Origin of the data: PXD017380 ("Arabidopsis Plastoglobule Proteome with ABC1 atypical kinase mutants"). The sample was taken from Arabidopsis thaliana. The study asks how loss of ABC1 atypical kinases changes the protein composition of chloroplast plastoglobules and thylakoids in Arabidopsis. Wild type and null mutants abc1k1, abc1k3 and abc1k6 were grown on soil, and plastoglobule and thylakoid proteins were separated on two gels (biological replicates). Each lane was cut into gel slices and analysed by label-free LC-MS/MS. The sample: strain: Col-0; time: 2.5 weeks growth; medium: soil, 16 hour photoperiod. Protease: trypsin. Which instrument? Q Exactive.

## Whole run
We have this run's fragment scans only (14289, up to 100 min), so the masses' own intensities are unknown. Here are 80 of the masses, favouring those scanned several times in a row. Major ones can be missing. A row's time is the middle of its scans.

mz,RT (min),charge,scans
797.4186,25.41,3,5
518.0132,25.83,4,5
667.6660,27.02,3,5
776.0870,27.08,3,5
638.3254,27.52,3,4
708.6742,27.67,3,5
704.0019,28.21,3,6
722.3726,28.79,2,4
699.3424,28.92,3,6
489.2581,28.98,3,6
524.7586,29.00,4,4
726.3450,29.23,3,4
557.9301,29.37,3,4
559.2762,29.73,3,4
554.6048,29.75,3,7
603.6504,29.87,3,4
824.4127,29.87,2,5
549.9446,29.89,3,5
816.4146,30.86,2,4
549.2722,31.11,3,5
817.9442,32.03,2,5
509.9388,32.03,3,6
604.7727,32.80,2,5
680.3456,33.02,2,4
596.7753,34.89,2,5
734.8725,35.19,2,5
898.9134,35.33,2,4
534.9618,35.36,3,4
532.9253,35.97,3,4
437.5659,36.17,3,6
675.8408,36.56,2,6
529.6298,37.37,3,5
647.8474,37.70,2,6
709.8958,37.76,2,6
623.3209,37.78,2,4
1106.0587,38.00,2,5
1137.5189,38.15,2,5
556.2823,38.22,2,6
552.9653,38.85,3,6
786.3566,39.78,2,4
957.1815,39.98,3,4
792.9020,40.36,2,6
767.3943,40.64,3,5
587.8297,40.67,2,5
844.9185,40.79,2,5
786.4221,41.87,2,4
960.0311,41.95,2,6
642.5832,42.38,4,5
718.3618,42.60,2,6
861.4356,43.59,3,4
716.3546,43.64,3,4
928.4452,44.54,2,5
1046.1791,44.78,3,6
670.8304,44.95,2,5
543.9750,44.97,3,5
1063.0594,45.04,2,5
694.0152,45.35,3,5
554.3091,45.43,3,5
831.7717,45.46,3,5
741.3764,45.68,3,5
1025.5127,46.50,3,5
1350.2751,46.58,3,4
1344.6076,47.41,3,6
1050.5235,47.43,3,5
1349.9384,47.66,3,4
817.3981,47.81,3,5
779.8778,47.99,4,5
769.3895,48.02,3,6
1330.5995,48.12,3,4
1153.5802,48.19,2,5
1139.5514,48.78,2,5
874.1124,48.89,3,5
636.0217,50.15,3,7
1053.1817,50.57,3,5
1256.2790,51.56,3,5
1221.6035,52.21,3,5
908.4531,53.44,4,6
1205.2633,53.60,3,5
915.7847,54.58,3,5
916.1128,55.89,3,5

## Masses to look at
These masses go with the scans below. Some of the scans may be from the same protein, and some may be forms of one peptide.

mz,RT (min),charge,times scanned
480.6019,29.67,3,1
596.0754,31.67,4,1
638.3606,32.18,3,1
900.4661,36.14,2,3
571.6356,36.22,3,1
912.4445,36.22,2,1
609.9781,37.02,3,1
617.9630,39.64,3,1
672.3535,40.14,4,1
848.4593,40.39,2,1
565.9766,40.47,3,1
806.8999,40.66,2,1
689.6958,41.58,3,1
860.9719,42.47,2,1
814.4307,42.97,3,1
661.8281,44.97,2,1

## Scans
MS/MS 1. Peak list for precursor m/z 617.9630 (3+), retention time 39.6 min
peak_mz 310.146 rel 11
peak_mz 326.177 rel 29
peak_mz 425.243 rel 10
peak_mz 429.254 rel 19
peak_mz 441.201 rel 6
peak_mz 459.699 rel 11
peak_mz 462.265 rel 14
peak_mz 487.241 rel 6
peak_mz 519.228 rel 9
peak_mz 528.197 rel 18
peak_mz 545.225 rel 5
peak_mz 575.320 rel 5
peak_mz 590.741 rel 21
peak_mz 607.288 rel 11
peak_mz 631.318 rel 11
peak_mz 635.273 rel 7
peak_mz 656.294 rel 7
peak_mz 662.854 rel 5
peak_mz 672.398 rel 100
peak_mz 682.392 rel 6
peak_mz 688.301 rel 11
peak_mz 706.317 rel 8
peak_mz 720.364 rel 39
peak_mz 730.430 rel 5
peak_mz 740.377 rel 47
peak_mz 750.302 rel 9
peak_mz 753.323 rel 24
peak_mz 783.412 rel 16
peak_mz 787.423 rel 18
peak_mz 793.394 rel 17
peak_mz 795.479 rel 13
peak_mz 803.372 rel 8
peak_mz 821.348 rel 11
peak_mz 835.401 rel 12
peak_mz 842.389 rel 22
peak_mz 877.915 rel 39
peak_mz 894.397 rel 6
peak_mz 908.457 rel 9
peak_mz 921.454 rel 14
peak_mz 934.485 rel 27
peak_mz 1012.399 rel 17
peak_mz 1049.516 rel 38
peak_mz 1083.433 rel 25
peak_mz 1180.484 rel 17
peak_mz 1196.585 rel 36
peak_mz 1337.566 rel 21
Peaks accounted for: none
Putative peptide: unknown

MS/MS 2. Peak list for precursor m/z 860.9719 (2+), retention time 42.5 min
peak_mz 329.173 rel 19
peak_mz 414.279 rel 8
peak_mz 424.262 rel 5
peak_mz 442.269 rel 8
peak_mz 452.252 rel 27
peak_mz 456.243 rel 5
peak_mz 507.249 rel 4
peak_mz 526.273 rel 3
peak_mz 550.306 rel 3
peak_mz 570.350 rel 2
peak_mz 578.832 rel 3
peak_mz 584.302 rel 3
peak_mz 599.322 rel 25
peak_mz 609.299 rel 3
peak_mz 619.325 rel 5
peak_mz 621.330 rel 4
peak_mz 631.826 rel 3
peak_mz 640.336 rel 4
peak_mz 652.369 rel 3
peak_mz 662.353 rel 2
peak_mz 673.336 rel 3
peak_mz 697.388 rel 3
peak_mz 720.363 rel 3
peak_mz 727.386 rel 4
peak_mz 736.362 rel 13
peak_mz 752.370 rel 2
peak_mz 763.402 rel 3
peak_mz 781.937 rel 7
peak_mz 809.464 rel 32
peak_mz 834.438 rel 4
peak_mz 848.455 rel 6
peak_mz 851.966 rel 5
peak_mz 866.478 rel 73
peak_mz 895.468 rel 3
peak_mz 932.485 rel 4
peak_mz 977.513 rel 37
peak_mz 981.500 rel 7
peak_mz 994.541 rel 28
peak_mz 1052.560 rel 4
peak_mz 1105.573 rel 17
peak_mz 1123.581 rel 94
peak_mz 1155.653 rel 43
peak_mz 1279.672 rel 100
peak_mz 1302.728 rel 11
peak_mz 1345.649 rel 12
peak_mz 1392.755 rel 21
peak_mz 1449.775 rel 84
Peaks accounted for: y4 = 452.252; y5 = 599.322; y7 = 809.464; y8 = 866.478; y9 = 994.541; y10 = 1123.581; y11 = 1279.672; y11²⁺ = 640.336; y12 = 1392.755; y13 = 1449.775; y14²⁺ = 781.937; b5 = 442.269; y9-NH3 = 977.513; y11-NH3²⁺ = 631.826; b5-H2O = 424.262; precursor-H2O²⁺ = 851.966; int(GLK(fo)E) = 456.243
Putative peptide: SALGLK(fo)EQGPLFGFTK
Est. probability: 90%

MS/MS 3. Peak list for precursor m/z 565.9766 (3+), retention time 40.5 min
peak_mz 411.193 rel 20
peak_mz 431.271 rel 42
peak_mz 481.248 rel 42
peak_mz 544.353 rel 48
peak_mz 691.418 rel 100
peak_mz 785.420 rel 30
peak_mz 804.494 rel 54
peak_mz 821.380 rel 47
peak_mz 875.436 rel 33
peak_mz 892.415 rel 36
Peaks accounted for: y5 = 544.353; y6 = 691.418; y7 = 804.494; b5 = 481.248; b8 = 821.380; b9 = 892.415
Putative peptide: NPTPAPNEALFLLNGK
Est. probability: 90%

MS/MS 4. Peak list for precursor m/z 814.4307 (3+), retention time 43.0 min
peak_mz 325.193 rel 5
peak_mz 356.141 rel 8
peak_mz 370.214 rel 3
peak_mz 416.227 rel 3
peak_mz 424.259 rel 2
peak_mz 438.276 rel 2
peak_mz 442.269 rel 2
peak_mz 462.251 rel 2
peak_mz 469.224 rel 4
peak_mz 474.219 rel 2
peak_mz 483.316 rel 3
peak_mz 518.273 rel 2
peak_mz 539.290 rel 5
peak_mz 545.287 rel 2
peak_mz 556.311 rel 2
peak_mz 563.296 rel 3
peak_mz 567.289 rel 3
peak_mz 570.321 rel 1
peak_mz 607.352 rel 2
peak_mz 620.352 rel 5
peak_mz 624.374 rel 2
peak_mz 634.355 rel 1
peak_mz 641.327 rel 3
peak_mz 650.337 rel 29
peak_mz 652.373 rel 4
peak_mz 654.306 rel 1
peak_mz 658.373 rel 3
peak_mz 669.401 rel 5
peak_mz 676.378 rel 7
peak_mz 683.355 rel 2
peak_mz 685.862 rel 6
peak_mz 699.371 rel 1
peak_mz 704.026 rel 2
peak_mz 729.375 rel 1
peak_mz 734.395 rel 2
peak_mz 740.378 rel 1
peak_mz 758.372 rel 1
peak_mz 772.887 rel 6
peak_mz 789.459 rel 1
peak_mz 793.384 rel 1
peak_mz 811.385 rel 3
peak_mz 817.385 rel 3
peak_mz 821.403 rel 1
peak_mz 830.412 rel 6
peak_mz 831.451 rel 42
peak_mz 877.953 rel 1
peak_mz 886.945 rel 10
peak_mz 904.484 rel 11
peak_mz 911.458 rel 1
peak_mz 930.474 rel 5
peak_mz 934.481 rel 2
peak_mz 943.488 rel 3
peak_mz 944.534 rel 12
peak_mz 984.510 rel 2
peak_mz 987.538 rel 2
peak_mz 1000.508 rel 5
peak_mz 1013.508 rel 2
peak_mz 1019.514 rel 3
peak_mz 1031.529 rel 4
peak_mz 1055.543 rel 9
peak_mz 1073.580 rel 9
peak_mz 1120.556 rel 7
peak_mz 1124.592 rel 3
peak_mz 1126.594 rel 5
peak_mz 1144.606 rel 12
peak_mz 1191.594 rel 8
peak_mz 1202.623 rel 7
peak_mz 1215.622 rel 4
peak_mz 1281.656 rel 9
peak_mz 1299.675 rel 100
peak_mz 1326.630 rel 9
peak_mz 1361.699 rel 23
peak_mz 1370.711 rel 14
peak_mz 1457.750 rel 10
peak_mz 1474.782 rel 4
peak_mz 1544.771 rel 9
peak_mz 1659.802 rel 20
Peaks accounted for: y3 = 370.214; y5 = 620.352; y6 = 734.395; y7 = 831.451; y7²⁺ = 416.227; y8 = 944.534; y9 = 1073.580; y10 = 1202.623; y11 = 1299.675; y11²⁺ = 650.337; y12 = 1370.711; y12²⁺ = 685.862; y13 = 1457.750; y13²⁺ = 729.375; y14 = 1544.771; y14²⁺ = 772.887; y15 = 1659.802; y15²⁺ = 830.412; y16²⁺ = 886.945; y17²⁺ = 943.488; y18²⁺ = 1000.508; b4 = 442.269; b5 = 556.311; b6 = 669.401; y11-H2O = 1281.656; y11-H2O²⁺ = 641.327; y15-H2O²⁺ = 821.403; y16-H2O²⁺ = 877.953; y17-H2O²⁺ = 934.481; b4-H2O = 424.259; b5-NH3 = 539.290; b6-NH3 = 652.373; b11-H2O = 1124.592; int(LPNH) = 462.251; int(PNHLT) = 563.296; int(PNHLTL) = 676.378
Putative peptide: TLVQNLLDSSAPEELPNHLTLH
Est. probability: 99%

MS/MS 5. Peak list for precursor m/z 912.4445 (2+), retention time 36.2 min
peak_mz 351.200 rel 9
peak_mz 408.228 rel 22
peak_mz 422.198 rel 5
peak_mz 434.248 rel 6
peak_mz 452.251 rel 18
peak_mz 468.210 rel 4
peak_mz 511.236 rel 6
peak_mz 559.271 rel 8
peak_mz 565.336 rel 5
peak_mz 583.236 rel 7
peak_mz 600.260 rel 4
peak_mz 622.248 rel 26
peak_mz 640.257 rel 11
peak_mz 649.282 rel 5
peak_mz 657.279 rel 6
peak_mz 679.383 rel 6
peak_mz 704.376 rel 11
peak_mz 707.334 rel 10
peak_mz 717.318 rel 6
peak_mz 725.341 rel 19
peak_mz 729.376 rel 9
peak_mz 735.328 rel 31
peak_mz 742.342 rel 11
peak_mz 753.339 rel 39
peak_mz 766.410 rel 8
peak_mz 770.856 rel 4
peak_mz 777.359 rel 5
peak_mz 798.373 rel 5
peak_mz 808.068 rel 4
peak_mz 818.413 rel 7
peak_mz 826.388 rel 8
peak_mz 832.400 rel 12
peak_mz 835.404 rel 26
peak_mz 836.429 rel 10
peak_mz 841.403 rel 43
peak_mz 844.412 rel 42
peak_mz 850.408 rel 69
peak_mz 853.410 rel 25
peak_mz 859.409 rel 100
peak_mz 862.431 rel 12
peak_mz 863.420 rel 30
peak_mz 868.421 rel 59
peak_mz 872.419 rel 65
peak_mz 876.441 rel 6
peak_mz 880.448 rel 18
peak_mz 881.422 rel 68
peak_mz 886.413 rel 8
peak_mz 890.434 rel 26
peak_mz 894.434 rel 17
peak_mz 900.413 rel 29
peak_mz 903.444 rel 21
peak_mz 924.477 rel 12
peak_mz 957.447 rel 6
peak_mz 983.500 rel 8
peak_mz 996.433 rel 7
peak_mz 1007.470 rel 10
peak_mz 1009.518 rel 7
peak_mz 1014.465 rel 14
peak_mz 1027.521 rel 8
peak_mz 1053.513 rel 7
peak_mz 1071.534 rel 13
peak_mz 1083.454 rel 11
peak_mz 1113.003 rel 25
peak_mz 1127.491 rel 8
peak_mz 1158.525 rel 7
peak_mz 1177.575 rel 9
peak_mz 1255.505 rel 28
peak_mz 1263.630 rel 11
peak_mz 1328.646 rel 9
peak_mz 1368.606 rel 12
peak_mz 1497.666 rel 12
Peaks accounted for: y4 = 452.251; y5 = 565.336; y7 = 679.383; y8 = 766.410; y10 = 924.477; y11 = 1071.534; b4 = 468.210; b5 = 583.236; b6 = 640.257; b7 = 753.339; b8 = 900.413; y4-H2O = 434.248; b6-H2O = 622.248; b7-H2O = 735.328; b11-H2O = 1127.491; a7 = 725.341; a8 = 872.419; precursor-H2O²⁺ = 903.444
Putative peptide: SKVEDGIFGTSGGIGFTK plus an aluminium ion in place of three protons (+23.958 Da), site not determined
Est. probability: 90%

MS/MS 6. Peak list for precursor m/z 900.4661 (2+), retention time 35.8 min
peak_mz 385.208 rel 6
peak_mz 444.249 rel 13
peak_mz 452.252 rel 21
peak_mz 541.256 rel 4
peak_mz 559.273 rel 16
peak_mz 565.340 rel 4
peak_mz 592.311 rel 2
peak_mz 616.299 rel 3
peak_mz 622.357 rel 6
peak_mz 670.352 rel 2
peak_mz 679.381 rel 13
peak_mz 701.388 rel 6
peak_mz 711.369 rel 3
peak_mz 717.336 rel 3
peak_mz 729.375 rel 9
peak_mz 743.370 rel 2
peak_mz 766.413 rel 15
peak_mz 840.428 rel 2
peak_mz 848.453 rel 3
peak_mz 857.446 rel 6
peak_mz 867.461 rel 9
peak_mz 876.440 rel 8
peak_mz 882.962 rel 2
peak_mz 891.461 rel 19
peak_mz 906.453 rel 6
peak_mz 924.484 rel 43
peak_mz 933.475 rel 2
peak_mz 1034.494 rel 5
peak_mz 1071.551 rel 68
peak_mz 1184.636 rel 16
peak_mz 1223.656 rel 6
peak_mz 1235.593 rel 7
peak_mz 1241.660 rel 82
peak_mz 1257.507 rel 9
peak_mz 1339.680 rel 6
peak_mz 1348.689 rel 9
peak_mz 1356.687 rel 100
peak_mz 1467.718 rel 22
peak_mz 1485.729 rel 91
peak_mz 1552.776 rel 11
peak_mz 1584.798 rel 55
Relative to scan 5, the neutral mass is about 23.96 Da lighter. Shared peaks include that scan's y4, y5, y7, y8, y10 and y11. Moved by the same mass: that scan's b4 to 444.249, b5 to 559.273, b6 to 616.299, b7 to 729.375, b8 to 876.440.
Peaks accounted for: y4 = 452.252; y5 = 565.340; y6 = 622.357; y7 = 679.381; y8 = 766.413; y9 = 867.461; y10 = 924.484; y11 = 1071.551; y12 = 1184.636; y13 = 1241.660; y14 = 1356.687; y15 = 1485.729; y15²⁺ = 743.370; y16 = 1584.798; b4 = 444.249; b5 = 559.273; b6 = 616.299; b7 = 729.375; b8 = 876.440; b9 = 933.475; b13 = 1235.593; b14 = 1348.689; b16 = 1552.776; y13-H2O = 1223.656; y15-H2O = 1467.718; b7-H2O = 711.369; a7 = 701.388; a8 = 848.453; precursor-H2O²⁺ = 891.461
Putative peptide: SKVEDGIFGTSGGIGFTK
Est. probability: 99%

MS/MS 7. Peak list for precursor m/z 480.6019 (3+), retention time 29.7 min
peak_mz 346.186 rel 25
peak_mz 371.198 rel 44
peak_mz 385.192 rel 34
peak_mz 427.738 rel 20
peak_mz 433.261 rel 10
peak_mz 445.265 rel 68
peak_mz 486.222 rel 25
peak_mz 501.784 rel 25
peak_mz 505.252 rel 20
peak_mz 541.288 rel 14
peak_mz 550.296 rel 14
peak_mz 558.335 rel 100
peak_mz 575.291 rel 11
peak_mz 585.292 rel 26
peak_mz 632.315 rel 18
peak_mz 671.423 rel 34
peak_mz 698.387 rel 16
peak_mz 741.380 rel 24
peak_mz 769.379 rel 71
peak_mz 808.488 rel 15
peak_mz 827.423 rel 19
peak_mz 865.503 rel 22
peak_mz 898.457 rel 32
Peaks accounted for: y3 = 346.186; y5 = 558.335; y6 = 671.423; y7 = 808.488; y8 = 865.503; y8²⁺ = 433.261; y9²⁺ = 501.784; b5 = 575.291; b6 = 632.315; b7 = 769.379; b7²⁺ = 385.192; y10-NH3²⁺ = 550.296; a7 = 741.380
Putative peptide: (pyro)-QLVNHGHILVNGR
Est. probability: 99%

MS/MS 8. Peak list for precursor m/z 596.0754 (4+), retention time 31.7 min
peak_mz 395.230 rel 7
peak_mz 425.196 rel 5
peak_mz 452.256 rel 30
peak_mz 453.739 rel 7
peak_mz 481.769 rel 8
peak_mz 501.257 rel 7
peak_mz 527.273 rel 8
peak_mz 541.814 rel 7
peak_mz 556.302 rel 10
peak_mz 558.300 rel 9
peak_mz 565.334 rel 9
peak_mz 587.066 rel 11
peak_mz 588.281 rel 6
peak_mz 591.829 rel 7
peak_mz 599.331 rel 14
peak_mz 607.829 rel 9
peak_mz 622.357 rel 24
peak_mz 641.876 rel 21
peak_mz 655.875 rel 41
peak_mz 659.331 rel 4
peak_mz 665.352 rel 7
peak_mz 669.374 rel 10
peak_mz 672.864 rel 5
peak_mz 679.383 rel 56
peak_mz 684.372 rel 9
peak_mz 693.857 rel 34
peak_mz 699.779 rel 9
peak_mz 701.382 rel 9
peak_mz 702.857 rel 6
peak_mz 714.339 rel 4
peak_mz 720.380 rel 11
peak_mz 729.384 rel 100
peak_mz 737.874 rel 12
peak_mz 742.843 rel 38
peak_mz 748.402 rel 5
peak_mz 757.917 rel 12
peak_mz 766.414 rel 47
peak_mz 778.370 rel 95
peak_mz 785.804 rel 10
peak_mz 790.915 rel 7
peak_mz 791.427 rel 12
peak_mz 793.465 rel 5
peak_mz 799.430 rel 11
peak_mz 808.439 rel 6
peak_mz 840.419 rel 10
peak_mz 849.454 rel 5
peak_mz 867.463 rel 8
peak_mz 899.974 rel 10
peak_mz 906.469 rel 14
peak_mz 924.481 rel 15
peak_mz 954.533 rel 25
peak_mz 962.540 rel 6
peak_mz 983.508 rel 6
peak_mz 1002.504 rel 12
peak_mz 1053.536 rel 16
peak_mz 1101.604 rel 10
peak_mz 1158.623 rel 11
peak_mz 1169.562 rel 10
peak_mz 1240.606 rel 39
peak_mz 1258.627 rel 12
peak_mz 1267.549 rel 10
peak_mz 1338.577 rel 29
Compared with scan 6, this peptide measures about 581.35 Da heavier. Recurring here: that scan's y4, y5, y6, y7, y8, y9 and y10.
Peaks accounted for: y3 = 395.230; y4 = 452.256; y5 = 565.334; y6 = 622.357; y7 = 679.383; y8 = 766.414; y9 = 867.463; y10 = 924.481; b11²⁺ = 599.331; b12²⁺ = 655.875; b14²⁺ = 757.917; b15²⁺ = 808.439; y8-H2O = 748.402; y9-H2O = 849.454; y10-H2O = 906.469; y10-H2O²⁺ = 453.739; y11-H2O = 1053.536; y11-H2O²⁺ = 527.273; b15-H2O²⁺ = 799.430; b18-H2O²⁺ = 899.974
Putative peptide: VEKPKSKVEDGIFGTSGGIGFTK
Est. probability: 90%

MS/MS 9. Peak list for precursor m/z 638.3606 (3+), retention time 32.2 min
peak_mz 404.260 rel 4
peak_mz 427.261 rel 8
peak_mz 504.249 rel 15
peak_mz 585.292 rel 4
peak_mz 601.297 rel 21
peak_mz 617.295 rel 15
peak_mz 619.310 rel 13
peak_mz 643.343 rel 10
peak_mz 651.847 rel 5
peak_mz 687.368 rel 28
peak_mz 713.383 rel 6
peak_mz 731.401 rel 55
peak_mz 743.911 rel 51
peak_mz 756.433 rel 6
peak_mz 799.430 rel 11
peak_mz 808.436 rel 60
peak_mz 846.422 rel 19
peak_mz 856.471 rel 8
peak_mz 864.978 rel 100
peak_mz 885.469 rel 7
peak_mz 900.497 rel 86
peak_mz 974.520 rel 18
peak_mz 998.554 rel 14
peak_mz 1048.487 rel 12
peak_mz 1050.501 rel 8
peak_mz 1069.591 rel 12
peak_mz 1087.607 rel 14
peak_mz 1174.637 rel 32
Peaks accounted for: y6 = 731.401; y7 = 846.422; y8 = 974.520; y9 = 1087.607; y10 = 1174.637; y11²⁺ = 651.847; y12²⁺ = 687.368; y13²⁺ = 743.911; y14²⁺ = 808.436; y15²⁺ = 864.978; y16²⁺ = 900.497; b4 = 427.261; y6-H2O = 713.383; y9-H2O = 1069.591; y11-NH3²⁺ = 643.343; y14-H2O²⁺ = 799.430; y15-NH3²⁺ = 856.471; int(PTEEK) = 585.292
Putative peptide: IALELAQSLKDPTEEKK
Est. probability: 99%

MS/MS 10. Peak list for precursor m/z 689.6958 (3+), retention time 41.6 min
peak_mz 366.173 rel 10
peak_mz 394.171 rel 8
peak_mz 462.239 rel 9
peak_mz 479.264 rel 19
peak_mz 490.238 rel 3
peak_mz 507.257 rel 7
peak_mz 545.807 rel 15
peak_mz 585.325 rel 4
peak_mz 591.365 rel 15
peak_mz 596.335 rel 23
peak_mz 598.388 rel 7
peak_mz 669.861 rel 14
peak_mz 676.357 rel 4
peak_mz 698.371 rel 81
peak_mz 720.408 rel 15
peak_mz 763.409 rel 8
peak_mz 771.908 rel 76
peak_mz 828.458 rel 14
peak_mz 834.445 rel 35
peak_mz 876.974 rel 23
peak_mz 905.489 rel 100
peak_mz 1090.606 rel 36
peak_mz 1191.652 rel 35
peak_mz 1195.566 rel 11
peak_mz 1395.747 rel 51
Peaks accounted for: y5 = 591.365; y6 = 720.408; y7 = 834.445; y8 = 905.489; y9 = 1090.606; y9²⁺ = 545.807; y10 = 1191.652; y10²⁺ = 596.335; y11²⁺ = 669.861; y12 = 1395.747; y12²⁺ = 698.371; y13²⁺ = 771.908; y14²⁺ = 828.458; y15²⁺ = 876.974; y13-NH3²⁺ = 763.409; b4-H2O = 394.171; b5-H2O = 507.257
Putative peptide: EQGPLFGFTK(cam)ANELFVGR
Est. probability: 75%

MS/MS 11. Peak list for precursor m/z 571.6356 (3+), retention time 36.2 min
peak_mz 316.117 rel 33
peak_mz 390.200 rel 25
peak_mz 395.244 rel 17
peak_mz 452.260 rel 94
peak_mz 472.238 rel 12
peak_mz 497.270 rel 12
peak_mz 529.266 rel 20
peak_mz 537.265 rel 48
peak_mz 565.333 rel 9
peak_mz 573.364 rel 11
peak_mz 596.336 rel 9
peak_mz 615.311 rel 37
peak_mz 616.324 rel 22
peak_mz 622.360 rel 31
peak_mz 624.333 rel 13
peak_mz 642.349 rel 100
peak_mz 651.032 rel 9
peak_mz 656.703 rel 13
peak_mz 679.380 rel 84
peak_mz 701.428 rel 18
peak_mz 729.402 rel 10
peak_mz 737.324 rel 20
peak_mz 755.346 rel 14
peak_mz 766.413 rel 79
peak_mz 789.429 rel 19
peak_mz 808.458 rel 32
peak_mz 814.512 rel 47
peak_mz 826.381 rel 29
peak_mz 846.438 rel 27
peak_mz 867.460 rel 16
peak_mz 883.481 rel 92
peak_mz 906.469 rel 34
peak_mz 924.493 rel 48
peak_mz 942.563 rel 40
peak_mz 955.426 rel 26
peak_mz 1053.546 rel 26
Relative to scan 6, the neutral mass is about 87.03 Da lighter. Recurring here: scan 6's y5, y6, y7, y8, y9 and y10. Moved by the same mass: that scan's b5 to 472.238 (b4 here), b6 to 529.266 (b5 here), b7 to 642.349 (b6 here), b9 to 846.438 (b8 here).
Peaks accounted for: y5 = 565.333; y6 = 622.360; y7 = 679.380; y8 = 766.413; y9 = 867.460; y10 = 924.493; b4 = 472.238; b5 = 529.266; b6 = 642.349; b7 = 789.429; b8 = 846.438; y10-H2O = 906.469; y11-H2O = 1053.546; b6-H2O = 624.333; b11-H2O²⁺ = 537.265
Putative peptide: KVEDGIFGTSGGIGFTK
Est. probability: 99%

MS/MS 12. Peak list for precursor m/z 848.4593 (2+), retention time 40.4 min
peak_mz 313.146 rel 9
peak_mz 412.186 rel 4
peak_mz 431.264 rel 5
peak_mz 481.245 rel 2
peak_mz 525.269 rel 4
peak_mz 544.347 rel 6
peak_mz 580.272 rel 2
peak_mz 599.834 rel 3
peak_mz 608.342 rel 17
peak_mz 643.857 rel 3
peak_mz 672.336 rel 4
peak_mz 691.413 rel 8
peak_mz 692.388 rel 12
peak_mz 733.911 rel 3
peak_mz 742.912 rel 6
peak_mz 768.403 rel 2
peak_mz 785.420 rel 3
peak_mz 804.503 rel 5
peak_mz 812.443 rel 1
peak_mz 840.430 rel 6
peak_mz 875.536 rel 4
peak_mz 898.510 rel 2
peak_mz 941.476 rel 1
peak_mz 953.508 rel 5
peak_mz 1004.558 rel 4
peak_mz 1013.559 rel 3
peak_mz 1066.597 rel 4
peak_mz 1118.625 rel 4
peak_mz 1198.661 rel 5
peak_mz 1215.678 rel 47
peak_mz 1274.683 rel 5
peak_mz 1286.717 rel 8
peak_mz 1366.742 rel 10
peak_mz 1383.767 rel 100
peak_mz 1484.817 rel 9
Same neutral mass as scan 3, in a different charge state and at about the same time. The peaks in common include scan 3's b5, y5, y6 and y7.
Peaks accounted for: y4 = 431.264; y5 = 544.347; y6 = 691.413; y7 = 804.503; y8 = 875.536; y10 = 1118.625; y11 = 1215.678; y11²⁺ = 608.342; y12 = 1286.717; y12²⁺ = 643.857; y13 = 1383.767; y13²⁺ = 692.388; y14 = 1484.817; y14²⁺ = 742.912; b5 = 481.245; y11-NH3 = 1198.661; y11-NH3²⁺ = 599.834; y13-NH3 = 1366.742; y14-H2O²⁺ = 733.911; int(APNE) = 412.186; int(PNEAL) = 525.269; int(PAPNEA) = 580.272; int(PNEALF) = 672.336
Putative peptide: NPTPAPNEALFLLNGK
Est. probability: 99%

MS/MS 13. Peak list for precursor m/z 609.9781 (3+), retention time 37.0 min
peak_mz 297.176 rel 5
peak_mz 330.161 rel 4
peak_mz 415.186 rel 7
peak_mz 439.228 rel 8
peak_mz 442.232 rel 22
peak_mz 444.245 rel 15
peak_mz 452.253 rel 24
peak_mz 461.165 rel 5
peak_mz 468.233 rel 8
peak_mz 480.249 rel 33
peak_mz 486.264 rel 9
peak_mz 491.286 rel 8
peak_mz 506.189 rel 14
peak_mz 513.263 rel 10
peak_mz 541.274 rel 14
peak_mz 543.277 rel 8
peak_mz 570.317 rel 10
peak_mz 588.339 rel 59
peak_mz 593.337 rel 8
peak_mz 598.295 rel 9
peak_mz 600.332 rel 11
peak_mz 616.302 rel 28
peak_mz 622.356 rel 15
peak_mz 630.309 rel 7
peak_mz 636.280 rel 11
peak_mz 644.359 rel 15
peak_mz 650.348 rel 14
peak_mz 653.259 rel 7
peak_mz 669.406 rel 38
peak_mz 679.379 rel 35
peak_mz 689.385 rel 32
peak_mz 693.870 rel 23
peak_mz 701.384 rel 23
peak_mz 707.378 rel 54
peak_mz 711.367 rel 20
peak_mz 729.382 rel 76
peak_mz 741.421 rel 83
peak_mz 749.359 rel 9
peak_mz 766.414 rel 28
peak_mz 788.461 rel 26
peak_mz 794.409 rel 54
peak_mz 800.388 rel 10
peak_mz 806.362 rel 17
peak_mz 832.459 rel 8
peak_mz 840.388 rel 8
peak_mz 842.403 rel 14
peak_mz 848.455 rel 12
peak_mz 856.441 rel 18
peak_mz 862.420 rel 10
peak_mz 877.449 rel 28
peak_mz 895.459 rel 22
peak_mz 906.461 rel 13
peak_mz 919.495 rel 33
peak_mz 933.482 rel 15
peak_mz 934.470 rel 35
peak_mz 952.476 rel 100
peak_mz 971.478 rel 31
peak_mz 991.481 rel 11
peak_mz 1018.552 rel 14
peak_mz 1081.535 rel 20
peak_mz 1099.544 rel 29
Compared with scan 6, this peptide measures about 27.99 Da heavier. The peaks in common include that scan's b4, b6, b7 and b9. Shifted by that mass: scan 6's y4 to 480.249, y5 to 593.337, y6 to 650.348, y7 to 707.378, y8 to 794.409.
Peaks accounted for: y4 = 480.249; y5 = 593.337; y5²⁺ = 297.176; y6 = 650.348; y7 = 707.378; y8 = 794.409; y9 = 895.459; y10 = 952.476; y11 = 1099.544; b4 = 444.245; b6 = 616.302; b7 = 729.382; b9 = 933.482; y9-H2O = 877.449; y9-H2O²⁺ = 439.228; y10-H2O = 934.470; y10-NH3²⁺ = 468.233; y11-H2O = 1081.535; y11-H2O²⁺ = 541.274; y17-NH3²⁺ = 862.420; b6-H2O = 598.295; b7-H2O = 711.367; a7 = 701.384; int(EDGI) = 415.186
Putative peptide: SKVEDGIFGTSGGIGFT(fo)K
Est. probability: 60%
Not ruled out: SKVEDGIFGTS(fo)GGIGFTK, probability 20%; SKVEDGIFGT(fo)SGGIGFTK, probability 5%
The doubt is over which residue is modified.

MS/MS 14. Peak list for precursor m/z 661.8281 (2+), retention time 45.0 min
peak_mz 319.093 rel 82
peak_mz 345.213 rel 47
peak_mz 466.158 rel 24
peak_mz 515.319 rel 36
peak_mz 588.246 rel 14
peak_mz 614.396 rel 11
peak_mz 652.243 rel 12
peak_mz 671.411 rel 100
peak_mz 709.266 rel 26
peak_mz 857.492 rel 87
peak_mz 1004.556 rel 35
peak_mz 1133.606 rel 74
Peaks accounted for: y3 = 345.213; y5 = 515.319; y6 = 614.396; y7 = 671.411; y8 = 857.492; y9 = 1004.556; y10 = 1133.606; b2 = 319.093; b3 = 466.158; b4 = 652.243; b5 = 709.266; b4-CH4SO = 588.246
Putative peptide: (ac)-M(ox)EFWGVAVTPK
Est. probability: 99%

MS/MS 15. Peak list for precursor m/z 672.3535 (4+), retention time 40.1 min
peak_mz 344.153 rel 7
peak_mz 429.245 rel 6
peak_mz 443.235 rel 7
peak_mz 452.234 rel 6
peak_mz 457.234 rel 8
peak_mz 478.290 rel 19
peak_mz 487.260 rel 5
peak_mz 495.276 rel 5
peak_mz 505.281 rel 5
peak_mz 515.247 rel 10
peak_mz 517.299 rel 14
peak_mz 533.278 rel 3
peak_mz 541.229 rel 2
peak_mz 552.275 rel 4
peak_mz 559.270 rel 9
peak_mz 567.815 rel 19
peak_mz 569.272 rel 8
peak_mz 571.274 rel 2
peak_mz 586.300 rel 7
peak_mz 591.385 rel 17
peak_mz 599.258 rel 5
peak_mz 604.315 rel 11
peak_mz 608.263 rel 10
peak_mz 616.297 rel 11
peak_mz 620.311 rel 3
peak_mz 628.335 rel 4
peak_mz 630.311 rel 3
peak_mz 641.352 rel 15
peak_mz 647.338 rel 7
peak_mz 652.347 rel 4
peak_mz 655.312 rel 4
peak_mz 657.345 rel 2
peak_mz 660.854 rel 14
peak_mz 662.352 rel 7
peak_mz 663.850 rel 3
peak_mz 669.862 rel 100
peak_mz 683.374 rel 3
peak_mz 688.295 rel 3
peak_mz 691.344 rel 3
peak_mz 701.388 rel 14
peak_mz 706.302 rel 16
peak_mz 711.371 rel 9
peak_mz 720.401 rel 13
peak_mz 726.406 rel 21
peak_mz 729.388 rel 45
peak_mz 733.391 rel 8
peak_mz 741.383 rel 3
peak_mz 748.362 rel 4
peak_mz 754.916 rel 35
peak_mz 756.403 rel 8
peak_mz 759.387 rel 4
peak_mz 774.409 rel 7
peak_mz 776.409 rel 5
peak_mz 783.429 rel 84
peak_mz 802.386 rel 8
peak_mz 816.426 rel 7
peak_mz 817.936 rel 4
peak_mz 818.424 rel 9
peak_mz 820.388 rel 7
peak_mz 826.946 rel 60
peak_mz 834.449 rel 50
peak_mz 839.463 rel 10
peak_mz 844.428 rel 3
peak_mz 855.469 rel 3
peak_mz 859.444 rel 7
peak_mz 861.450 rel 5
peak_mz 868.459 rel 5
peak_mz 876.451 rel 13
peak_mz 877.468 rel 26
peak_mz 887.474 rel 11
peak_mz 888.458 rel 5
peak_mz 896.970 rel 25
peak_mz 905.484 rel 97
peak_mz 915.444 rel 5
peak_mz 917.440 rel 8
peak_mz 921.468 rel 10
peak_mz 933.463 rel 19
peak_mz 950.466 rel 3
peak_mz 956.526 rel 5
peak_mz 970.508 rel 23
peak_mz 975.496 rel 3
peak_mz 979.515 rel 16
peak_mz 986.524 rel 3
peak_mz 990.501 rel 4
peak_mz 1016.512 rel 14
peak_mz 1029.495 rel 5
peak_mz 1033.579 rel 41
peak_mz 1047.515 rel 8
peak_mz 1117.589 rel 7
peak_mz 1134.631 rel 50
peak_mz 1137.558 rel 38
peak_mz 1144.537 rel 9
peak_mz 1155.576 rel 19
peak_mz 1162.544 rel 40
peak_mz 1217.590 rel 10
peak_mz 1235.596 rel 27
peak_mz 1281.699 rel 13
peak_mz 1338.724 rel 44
Compared with scan 6, the neutral mass is about 886.47 Da heavier. Recurring here: scan 6's b5, b6, b7, b8, b9 and b13. Moved by the same mass: that scan's y4 to 1338.724 (y12 here).
Peaks accounted for: y6 = 720.401; y7 = 834.449; y8 = 905.484; y9 = 1033.579; y9²⁺ = 517.299; y10 = 1134.631; y10²⁺ = 567.815; y11 = 1281.699; y11²⁺ = 641.352; y12 = 1338.724; y12²⁺ = 669.862; y13²⁺ = 726.406; y14²⁺ = 754.916; y15²⁺ = 783.429; y16²⁺ = 826.946; y17²⁺ = 877.468; y18³⁺ = 604.315; y19²⁺ = 979.515; b5 = 559.270; b6 = 616.297; b7 = 729.388; b8 = 876.451; b9 = 933.463; b13 = 1235.596; y8-H2O = 887.474; y8-NH3 = 888.458; y10-NH3 = 1117.589; y12-H2O²⁺ = 660.854; y16-H2O²⁺ = 817.936; y16-NH3²⁺ = 818.424; y17-H2O²⁺ = 868.459; y18-H2O²⁺ = 896.970; y19-H2O²⁺ = 970.508; b7-H2O = 711.371; b10-H2O = 1016.512; b11-H2O²⁺ = 552.275; b13-H2O = 1217.590; b20-NH3²⁺ = 975.496; a7 = 701.388
Putative peptide: SKVEDGIFGTSGGIGFTKANELFVGR
Est. probability: 99%

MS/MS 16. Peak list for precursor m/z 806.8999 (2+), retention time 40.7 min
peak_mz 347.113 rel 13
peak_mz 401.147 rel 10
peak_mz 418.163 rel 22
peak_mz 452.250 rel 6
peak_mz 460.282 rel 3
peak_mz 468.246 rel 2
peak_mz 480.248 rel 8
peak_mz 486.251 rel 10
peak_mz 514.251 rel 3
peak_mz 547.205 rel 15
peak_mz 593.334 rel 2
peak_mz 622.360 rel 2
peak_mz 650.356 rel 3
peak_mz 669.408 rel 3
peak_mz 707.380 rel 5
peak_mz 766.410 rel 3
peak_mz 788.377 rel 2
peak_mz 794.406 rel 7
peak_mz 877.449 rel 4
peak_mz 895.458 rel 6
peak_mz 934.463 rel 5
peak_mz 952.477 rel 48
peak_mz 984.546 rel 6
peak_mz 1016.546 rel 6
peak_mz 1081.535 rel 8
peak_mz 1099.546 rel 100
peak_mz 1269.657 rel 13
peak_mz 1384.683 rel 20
Peaks accounted for: y4 = 480.248; y5 = 593.334; y6 = 650.356; y7 = 707.380; y8 = 794.406; y9 = 895.458; y10 = 952.477; y11 = 1099.546; y13 = 1269.657; y14 = 1384.683; b5 = 514.251; y9-H2O = 877.449; y10-H2O = 934.463; y11-H2O = 1081.535
Putative peptide: VEDGIFGTSGGIGFT(fo)K
Est. probability: 85%

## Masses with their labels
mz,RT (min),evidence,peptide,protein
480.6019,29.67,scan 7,(pyro)-QLVNHGHILVNGR,rps4
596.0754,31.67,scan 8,VEKPKSKVEDGIFGTSGGIGFTK,PSBS
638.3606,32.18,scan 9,IALELAQSLKDPTEEKK,FLU
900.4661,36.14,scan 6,SKVEDGIFGTSGGIGFTK,PSBS
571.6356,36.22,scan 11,KVEDGIFGTSGGIGFTK,PSBS
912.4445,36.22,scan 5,SKVEDGIFGTSGGIGFTK with an aluminium ion in place of three protons (+23.958 Da); the site is not settled,PSBS
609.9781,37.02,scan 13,SKVEDGIFGTSGGIGFT(fo)K (site uncertain),PSBS
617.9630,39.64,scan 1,not assigned,-
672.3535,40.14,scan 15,SKVEDGIFGTSGGIGFTKANELFVGR,PSBS
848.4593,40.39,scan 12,NPTPAPNEALFLLNGK,PAP1
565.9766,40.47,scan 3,NPTPAPNEALFLLNGK,PAP1
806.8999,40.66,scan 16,VEDGIFGTSGGIGFT(fo)K,PSBS
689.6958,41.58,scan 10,EQGPLFGFTK(cam)ANELFVGR (uncertain),"PSBS, if the peptide is right"
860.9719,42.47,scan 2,SALGLK(fo)EQGPLFGFTK,PSBS
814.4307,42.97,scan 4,TLVQNLLDSSAPEELPNHLTLH,rps4
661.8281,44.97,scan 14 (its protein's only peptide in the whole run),(ac)-M(ox)EFWGVAVTPK,HDT2 (rests on one peptide)

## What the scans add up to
- Scans 2, 5, 6, 8, 11, 13, 15 and 16: 6 peptides of Photosystem II 22 kDa protein, chloroplastic (PSBS, Q9XF91). These scans cover residues 65-95 and 176-191 of its 265 residues. Scan 10 may belong here too.
- Scans 4 and 7: 2 peptides of Small ribosomal subunit protein uS4c (rps4, P56799). These scans cover residues 109-121 and 146-167 of its 201 residues.